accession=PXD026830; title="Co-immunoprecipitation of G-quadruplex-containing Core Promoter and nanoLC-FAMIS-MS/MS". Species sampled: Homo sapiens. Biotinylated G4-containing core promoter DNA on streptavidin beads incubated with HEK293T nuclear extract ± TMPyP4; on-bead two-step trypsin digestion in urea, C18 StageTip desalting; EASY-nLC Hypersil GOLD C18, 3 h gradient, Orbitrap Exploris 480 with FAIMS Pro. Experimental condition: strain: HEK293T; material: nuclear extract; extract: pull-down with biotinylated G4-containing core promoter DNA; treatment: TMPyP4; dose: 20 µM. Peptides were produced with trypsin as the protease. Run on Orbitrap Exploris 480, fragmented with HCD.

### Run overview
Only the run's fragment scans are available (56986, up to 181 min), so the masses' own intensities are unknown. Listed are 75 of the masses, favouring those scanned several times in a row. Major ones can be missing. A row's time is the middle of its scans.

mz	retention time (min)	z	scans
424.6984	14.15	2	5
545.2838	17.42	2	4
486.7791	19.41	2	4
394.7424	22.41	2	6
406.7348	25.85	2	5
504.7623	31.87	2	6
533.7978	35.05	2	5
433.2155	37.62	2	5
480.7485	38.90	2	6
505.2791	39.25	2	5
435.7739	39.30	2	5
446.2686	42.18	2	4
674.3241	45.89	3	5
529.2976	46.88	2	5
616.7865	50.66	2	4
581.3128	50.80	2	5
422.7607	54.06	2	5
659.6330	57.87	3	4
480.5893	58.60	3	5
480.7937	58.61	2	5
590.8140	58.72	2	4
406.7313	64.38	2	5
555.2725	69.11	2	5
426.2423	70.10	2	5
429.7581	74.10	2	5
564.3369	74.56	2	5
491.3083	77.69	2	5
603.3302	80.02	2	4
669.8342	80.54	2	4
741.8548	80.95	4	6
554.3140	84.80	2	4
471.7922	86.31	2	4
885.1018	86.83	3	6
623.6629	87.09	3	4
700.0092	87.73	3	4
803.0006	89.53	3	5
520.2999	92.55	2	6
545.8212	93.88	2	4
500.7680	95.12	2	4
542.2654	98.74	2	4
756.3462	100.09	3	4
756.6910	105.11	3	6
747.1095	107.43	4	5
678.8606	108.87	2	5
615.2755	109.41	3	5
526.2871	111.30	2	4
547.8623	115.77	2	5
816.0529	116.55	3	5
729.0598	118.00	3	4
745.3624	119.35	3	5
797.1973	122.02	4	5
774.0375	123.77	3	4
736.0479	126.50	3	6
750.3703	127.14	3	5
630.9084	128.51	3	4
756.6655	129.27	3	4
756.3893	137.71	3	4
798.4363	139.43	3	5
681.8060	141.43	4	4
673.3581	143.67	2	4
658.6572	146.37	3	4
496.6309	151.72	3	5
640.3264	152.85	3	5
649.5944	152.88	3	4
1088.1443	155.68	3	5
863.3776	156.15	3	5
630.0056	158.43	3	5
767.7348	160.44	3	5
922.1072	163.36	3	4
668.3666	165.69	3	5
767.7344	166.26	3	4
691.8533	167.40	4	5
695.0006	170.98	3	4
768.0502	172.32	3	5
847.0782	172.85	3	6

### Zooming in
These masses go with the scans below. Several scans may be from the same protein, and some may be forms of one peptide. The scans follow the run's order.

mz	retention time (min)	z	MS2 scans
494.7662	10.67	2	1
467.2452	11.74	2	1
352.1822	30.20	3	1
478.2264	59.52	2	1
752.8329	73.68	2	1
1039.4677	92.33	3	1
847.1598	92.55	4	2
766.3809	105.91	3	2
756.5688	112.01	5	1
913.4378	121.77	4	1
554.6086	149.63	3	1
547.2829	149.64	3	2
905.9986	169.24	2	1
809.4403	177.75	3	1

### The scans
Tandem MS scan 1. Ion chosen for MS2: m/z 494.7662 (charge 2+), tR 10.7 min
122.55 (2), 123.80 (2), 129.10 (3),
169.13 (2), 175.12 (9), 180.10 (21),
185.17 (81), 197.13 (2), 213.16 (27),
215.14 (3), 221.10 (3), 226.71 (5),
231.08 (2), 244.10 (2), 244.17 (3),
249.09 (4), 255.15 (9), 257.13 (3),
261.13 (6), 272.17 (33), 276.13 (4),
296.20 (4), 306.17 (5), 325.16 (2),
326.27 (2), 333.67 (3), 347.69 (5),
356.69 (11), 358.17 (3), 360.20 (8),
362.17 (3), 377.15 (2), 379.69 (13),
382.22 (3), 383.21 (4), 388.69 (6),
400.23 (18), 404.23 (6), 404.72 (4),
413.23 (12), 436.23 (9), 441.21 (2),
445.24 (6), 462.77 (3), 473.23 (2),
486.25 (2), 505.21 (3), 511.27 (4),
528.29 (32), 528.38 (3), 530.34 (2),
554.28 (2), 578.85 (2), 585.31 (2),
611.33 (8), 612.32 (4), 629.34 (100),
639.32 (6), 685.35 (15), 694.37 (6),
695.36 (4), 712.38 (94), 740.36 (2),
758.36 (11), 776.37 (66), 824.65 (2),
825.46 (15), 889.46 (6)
Identified fragments: y(1) at 175.12, a(2) at 185.17, b(2) at 213.16, M[+15.9949]T-CO internal at 221.10, M[+15.9949]T-H2O internal at 231.08, M[+15.9949]T internal at 249.09, y(2)-NH3 at 255.15, QQ internal at 257.13, LM[+15.9949] internal at 261.13, y(2) at 272.17, b(3)-CH4SO at 296.20, y(5)-H2O(2+) at 306.17, y(6)-CH4SO(2+) at 356.69, TQQ internal at 358.17, b(3) at 360.20, y(6)-H2O(2+) at 379.69, y(3)-H2O at 382.22, y(3)-NH3 at 383.21, y(6)(2+) at 388.69, y(3) at 400.23, y(7)-CH4SO(2+) at 413.23, y(7)-H2O(2+) at 436.23, y(7)(2+) at 445.24, precursor-CH4SO(2+) at 462.77, precursor-NH3(2+) at 486.25, M[+15.9949]TQQ internal at 505.21, y(4)-NH3 at 511.27, y(4) at 528.29, y(5)-H2O at 611.33, y(5) at 629.34, y(6)-CH4SO at 712.38, y(6)-H2O at 758.36, y(6) at 776.37, y(7)-CH4SO at 825.46, y(7) at 889.46
Likeliest peptide: VLM[+15.9949]TQQPR - 99%

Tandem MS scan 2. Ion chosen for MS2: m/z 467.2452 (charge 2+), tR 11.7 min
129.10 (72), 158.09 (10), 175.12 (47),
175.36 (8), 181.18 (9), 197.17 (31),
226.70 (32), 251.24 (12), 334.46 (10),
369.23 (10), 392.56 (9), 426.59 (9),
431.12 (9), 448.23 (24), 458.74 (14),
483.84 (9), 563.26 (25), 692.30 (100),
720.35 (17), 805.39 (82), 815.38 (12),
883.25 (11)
Identified fragments: y(1)-NH3 at 158.09, y(1) at 175.12, y(3) at 448.23, precursor-NH3(2+) at 458.74, y(4) at 563.26, y(5) at 692.30, y(6) at 805.39
Likeliest peptide: KIEDC[+57.0215]IR - 99%

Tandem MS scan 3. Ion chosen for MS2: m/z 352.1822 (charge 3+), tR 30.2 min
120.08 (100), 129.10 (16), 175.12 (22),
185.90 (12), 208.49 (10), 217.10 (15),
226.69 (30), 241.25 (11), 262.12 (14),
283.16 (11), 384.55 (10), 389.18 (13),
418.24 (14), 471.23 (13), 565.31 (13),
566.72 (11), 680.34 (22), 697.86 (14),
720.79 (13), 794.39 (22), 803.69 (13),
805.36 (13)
Identified fragments: imm(F) at 120.08, y(1) at 175.12, FN internal at 262.12, y(4)(2+) at 283.16, y(6)-NH3(2+) at 389.18, y(3) at 418.24, y(7)(2+) at 471.23, y(4) at 565.31, y(5) at 680.34, y(6) at 794.39
Likeliest peptide: IFNDFKDR - 99%

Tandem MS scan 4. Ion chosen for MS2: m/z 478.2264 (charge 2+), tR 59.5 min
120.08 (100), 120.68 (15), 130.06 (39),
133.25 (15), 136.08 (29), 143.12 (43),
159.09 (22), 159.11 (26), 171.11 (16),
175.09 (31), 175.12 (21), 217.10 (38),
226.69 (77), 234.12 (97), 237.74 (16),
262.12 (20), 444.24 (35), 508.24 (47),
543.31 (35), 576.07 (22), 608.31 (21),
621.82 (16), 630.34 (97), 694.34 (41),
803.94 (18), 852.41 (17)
Identified fragments: imm(F) at 120.08, imm(W) at 159.09, y(1) at 175.12, a(2) at 234.12, b(2) at 262.12, y(3)-CH4SO at 444.24, y(3) at 508.24, y(4)-CH4SO at 543.31, y(5)-CH4SO at 630.34, y(5) at 694.34
Likeliest peptide: NFSVWM[+15.9949]R - 85%

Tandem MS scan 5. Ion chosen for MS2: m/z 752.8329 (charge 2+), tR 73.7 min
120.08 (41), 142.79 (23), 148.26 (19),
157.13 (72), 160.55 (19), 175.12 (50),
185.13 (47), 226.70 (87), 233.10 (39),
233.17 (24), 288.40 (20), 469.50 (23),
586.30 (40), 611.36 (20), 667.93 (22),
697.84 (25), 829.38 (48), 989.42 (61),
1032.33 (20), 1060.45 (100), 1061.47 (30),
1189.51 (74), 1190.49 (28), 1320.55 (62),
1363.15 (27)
Identified fragments: imm(F) at 120.08, a(2) at 157.13, y(1) at 175.12, b(2) at 185.13, y(4) at 586.30, y(6) at 829.38, y(7) at 989.42, y(8) at 1060.45, y(9) at 1189.51, y(10) at 1320.55
Likeliest peptide: ALMEAC[+57.0215]NEFYTR - 99%

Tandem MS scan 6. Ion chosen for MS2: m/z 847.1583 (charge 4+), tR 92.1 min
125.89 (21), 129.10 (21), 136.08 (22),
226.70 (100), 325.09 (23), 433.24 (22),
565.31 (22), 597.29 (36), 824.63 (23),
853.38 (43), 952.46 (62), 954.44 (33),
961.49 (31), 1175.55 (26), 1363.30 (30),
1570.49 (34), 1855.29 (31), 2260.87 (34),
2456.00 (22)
Identified fragments: y(1)-H2O at 129.10, imm(Y) at 136.08, y(4) at 433.24, b(10)(2+) at 597.29, b(7) at 853.38, b(8) at 952.46, y(9) at 961.49
Likeliest peptide: M[+15.9949]EKDVYAVLQLEAEEKEM[+15.9949]QQSEAQINTAK - 60%

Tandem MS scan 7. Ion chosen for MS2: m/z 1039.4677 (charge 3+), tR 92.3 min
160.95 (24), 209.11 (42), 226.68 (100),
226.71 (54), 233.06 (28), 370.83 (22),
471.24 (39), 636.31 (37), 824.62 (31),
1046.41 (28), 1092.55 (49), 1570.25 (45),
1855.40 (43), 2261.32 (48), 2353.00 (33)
Identified fragments: b(2) at 209.11, b(4) at 471.24, y(5) at 636.31, b(9) at 1046.41, y(9) at 1092.55, b(20) at 2353.00
Likeliest peptide: AHVYC[+57.0215]EGNDVYDVM[+15.9949]LNQTNLQFNNNK - 60%

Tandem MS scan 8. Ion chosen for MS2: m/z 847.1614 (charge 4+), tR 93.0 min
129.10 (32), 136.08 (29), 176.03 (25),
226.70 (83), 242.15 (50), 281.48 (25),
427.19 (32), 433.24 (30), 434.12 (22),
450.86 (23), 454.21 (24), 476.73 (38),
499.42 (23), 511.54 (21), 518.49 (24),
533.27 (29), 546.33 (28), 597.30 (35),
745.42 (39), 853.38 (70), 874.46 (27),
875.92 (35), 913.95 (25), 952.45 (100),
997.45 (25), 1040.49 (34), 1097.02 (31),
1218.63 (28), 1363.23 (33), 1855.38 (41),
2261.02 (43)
Identified fragments: y(1)-H2O at 129.10, imm(Y) at 136.08, LQ internal at 242.15, b(7)(2+) at 427.19, y(4) at 433.24, b(8)(2+) at 476.73, b(9)(2+) at 533.27, y(5) at 546.33, b(10)(2+) at 597.30, y(7) at 745.42, b(7) at 853.38, y(8) at 874.46, y(15)(2+) at 875.92, b(8) at 952.45, y(18)(2+) at 1040.49, y(19)(2+) at 1097.02
Likeliest peptide: M[+15.9949]EKDVYAVLQLEAEEKEM[+15.9949]QQSEAQINTAK - 90%

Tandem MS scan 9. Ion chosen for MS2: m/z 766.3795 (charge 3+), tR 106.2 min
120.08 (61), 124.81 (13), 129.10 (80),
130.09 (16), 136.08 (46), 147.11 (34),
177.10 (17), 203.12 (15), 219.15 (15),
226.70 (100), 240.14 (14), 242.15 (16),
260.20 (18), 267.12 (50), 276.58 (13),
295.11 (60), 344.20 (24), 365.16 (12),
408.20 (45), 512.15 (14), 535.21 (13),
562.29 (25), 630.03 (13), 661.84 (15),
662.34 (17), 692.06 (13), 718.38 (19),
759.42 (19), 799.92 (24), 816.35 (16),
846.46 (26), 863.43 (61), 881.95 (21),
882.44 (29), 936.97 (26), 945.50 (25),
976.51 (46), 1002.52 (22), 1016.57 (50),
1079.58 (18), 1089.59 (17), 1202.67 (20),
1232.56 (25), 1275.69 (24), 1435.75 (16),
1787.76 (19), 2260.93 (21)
Identified fragments: imm(F) at 120.08, y(1)-H2O at 129.10, y(1)-NH3 at 130.09, imm(Y) at 136.08, y(1) at 147.11, y(2) at 260.20, a(2) at 267.12, b(2) at 295.11, b(3)-CH4SO at 344.20, b(3) at 408.20, y(11)(2+) at 661.84, y(11)(2+)+i at 662.34, y(12)(2+) at 718.38, y(13)(2+) at 799.92, y(15)-NH3(2+) at 936.97, y(9) at 1079.58, y(12) at 1435.75
Likeliest peptide: M[+15.9949]FLQYYLNEQGDRVYTLK - 90%

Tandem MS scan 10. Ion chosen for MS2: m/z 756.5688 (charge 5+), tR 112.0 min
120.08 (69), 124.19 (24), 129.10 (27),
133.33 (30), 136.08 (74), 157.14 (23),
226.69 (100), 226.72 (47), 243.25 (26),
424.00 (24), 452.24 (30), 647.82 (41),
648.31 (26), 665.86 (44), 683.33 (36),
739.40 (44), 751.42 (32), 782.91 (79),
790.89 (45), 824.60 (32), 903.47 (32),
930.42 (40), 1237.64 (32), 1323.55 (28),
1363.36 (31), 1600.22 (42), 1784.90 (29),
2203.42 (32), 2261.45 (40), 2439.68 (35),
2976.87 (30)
Identified fragments: imm(F) at 120.08, b(2)(2+) at 129.10, imm(Y) at 136.08, b(9)(2+) at 452.24, b(12)(2+) at 647.82, y(11)(2+) at 665.86, b(13)(2+) at 683.33, y(12)(2+) at 739.40, y(13)(2+) at 782.91, b(15)(2+) at 790.89, b(9) at 903.47
Likeliest peptide: KKGQEAGGFFEDASQYDENLSFQDM[+15.9949]NLSRPLLK - 60%

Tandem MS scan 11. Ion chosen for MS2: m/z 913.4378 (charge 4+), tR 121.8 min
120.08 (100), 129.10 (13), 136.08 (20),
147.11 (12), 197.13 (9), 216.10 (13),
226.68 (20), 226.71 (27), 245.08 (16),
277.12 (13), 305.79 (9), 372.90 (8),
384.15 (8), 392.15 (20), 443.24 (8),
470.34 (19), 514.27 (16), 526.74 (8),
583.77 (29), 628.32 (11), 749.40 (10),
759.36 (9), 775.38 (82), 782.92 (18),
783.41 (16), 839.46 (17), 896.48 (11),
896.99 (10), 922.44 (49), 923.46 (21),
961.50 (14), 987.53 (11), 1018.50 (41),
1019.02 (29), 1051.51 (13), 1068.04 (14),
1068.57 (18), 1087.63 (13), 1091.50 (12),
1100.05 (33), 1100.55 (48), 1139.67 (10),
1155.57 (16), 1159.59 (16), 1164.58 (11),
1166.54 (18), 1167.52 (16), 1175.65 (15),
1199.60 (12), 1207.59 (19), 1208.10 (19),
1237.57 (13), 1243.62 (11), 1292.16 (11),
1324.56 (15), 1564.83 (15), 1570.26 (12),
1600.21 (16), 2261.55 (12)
Identified fragments: imm(F) at 120.08, y(1)-H2O at 129.10, imm(Y) at 136.08, y(1) at 147.11, SQ internal at 216.10, ED internal at 245.08, FE internal at 277.12, FED internal at 392.15, b(4) at 443.24, y(4) at 470.34, b(5) at 514.27, b(11)(2+) at 583.77, b(7) at 628.32, b(8) at 775.38, y(13)(2+) at 782.92, y(14)(2+) at 839.46, y(15)(2+) at 896.48, b(9) at 922.44, y(17)(2+) at 1018.50, b(10) at 1051.51, y(9) at 1087.63, y(18)(2+) at 1100.05, y(18)(2+)+i at 1100.55, y(19)-NH3(2+) at 1155.57, b(11) at 1166.54, y(20)(2+) at 1207.59, b(12) at 1237.57, b(13) at 1324.56, y(13) at 1564.83
Likeliest peptide: KGQEAGGFFEDASQYDENLSFQDM[+15.9949]NLSRPLLK - 90%

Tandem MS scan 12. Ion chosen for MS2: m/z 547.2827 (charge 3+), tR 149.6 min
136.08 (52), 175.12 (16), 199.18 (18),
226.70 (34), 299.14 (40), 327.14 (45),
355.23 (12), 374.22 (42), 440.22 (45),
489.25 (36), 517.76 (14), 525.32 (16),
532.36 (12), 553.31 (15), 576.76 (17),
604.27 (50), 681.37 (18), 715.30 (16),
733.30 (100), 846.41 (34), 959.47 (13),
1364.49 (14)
Identified fragments: imm(Y) at 136.08, y(1) at 175.12, a(2) at 299.14, b(2) at 327.14, y(3) at 374.22, b(3) at 440.22, y(4) at 489.25, b(4) at 553.31, y(5) at 604.27, b(5) at 681.37, y(6)-H2O at 715.30, y(6) at 733.30, y(7) at 846.41
Likeliest peptide: YYLIQLLEDDAQR - 99%

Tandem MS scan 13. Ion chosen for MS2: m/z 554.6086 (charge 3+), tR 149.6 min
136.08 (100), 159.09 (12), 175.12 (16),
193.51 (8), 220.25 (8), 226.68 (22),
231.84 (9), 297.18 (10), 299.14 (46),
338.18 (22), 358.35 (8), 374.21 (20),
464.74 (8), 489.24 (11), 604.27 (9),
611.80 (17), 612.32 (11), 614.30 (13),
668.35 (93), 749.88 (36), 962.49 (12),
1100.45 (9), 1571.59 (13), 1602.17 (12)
Against scan 12, the neutral mass is about 21.98 Da heavier. Recurring here: that scan's y(1), y(3), y(4) and y(5).
Identified fragments: imm(Y) at 136.08, y(1) at 175.12, a(2) at 299.14, y(3) at 374.21, y(4) at 489.24, y(5) at 604.27, y(10)(2+) at 611.80, y(11)(2+) at 668.35, y(12)(2+) at 749.88
Likeliest peptide: YYLIQLLEDDAQR + a sodium ion in place of a proton (+21.982 Da) (site open) - 90%

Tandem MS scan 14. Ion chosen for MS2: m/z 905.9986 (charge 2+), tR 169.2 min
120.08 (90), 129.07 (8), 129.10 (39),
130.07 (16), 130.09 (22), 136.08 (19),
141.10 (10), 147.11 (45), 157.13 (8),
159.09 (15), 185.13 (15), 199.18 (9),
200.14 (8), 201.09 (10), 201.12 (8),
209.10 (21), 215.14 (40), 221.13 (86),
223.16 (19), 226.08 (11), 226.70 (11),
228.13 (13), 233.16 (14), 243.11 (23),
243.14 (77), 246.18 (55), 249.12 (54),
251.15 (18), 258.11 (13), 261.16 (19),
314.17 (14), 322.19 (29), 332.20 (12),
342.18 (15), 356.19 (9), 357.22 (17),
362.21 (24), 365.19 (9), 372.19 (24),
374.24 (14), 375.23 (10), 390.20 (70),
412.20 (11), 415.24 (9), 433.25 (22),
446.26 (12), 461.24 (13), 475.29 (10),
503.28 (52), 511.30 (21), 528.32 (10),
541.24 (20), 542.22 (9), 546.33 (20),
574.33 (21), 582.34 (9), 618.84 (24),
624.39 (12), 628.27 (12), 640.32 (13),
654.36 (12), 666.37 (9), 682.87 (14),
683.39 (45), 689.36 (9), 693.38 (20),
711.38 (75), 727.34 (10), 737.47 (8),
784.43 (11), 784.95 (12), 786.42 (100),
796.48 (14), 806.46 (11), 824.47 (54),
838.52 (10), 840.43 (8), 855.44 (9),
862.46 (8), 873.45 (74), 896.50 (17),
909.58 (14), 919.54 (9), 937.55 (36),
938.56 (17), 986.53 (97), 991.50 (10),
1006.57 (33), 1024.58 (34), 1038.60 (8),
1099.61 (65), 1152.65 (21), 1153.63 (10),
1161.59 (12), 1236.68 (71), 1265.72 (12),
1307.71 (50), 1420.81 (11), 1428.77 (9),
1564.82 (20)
Identified fragments: imm(F) at 120.08, y(1)-H2O at 129.10, y(1)-NH3 at 130.09, y(1) at 147.11, y(2)-H2O at 200.14, y(2)-NH3 at 201.12, a(2) at 233.16, b(2) at 261.16, b(3) at 362.21, b(6)-H2O at 654.36, y(6)-H2O at 693.38, y(6) at 711.38, y(7)-H2O at 806.46, y(7) at 824.47, precursor-H2O(2+) at 896.50, b(9) at 986.53, b(10) at 1099.61
Likeliest peptide: IFTVNPKGELVQEHAK isolated at M+1 - 30%

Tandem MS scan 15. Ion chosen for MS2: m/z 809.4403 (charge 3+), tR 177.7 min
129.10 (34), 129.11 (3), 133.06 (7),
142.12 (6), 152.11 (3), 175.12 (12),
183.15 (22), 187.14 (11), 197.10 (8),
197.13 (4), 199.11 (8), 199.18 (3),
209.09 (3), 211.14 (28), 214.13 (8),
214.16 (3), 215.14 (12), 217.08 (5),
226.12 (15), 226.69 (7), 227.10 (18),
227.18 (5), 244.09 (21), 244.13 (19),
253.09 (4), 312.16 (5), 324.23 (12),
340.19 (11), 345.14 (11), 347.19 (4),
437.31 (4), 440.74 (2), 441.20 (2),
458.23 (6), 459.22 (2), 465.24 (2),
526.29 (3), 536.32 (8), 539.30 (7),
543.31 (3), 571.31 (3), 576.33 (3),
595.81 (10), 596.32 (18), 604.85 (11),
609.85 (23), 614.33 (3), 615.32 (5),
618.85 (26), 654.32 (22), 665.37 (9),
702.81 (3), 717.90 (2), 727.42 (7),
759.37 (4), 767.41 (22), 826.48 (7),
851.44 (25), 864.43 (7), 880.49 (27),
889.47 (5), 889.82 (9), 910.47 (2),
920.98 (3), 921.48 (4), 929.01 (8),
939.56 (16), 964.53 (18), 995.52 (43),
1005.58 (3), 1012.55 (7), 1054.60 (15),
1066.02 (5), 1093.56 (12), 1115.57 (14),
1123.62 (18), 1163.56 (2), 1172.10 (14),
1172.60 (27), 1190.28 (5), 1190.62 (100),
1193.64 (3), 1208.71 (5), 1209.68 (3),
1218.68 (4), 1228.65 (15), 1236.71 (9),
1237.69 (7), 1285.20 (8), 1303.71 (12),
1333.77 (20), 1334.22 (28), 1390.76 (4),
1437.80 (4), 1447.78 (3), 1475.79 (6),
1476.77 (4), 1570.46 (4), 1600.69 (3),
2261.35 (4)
Identified fragments: imm(R) at 129.11, y(1) at 175.12, PL-CO internal at 183.15, b(2)-NH3 at 197.10, PE-CO internal at 199.11, II-CO internal at 199.18, PE-H2O internal at 209.09, PL internal at 211.14, b(2) at 214.13, PE internal at 227.10, II internal at 227.18, DK internal at 244.13, LPE internal at 340.19, b(8)(2+) at 440.74, PLDD internal at 441.20, y(4) at 536.32, b(5) at 539.30, y(9)(2+) at 595.81, b(11)-H2O(2+) at 609.85, b(11)(2+) at 618.85, b(6) at 654.32, y(5) at 665.37, b(7) at 767.41, y(6) at 851.44, b(8) at 880.49, y(7) at 964.53, b(9) at 995.52, y(8) at 1093.56, b(10) at 1123.62, y(9)-H2O at 1172.60, y(9) at 1190.62, a(11) at 1208.71, b(11)-H2O at 1218.68, b(11) at 1236.71, y(10) at 1303.71, b(12) at 1333.77
Likeliest peptide: GRPLDDIIDKLPEIWETLFR - 99%
Probable second peptide in the scan: LTDQLPLIIVC[+57.0215]DRFDFVHDLVLYLYR (4+, m/z 809.94): b(2) at 215.14, b(4) at 458.23, b(5) at 571.31, y(4) at 614.33, y(5) at 727.42, y(6) at 826.48, y(8) at 1054.60

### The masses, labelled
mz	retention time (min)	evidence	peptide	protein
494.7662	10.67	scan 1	VLM[+15.9949]TQQPR	NOP10
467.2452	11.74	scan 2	KIEDC[+57.0215]IR	PARP2
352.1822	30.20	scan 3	IFNDFKDR	ZMYND11
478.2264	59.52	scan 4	NFSVWM[+15.9949]R	PARP2
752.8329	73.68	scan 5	ALMEAC[+57.0215]NEFYTR	PARP2
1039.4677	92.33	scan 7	AHVYC[+57.0215]EGNDVYDVM[+15.9949]LNQTNLQFNNNK (uncertain)	PARP2, if the peptide is right
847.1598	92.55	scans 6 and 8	M[+15.9949]EKDVYAVLQLEAEEKEM[+15.9949]QQSEAQINTAK	DDX27
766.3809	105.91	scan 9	M[+15.9949]FLQYYLNEQGDRVYTLK	NOP10
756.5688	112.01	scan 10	KKGQEAGGFFEDASQYDENLSFQDM[+15.9949]NLSRPLLK (uncertain)	DDX27, if the peptide is right
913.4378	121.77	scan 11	KGQEAGGFFEDASQYDENLSFQDM[+15.9949]NLSRPLLK	DDX27
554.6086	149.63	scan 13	YYLIQLLEDDAQR with a sodium ion in place of a proton (+21.982 Da); the site is not settled	PARP2
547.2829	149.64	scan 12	YYLIQLLEDDAQR	PARP2
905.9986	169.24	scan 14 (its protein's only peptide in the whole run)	IFTVNPKGELVQEHAK isolated at M+1 (only a guess)	LPIN1, if the peptide is right (rests on one peptide)
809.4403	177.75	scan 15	GRPLDDIIDKLPEIWETLFR	ECPAS

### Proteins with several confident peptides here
- Scans 1 and 9: 2 peptides of H/ACA ribonucleoprotein complex subunit 3 (NOP10, Q9NPE3). These scans cover residues 1-18 and 54-61 of its 64 residues.
- Scans 2, 4, 5, 12 and 13: 4 peptides of Poly [ADP-ribose] polymerase 2 (PARP2, Q9UGN5). These scans cover residues 131-150, 284-290 and 297-308 of its 583 residues. Scan 7 may belong here too.
- Scans 8 and 11: 2 peptides of Probable ATP-dependent RNA helicase DDX27 (DDX27, Q96GQ7). These scans cover residues 169-200 and 575-603 of its 765 residues. Scans 6 and 10 may belong here too.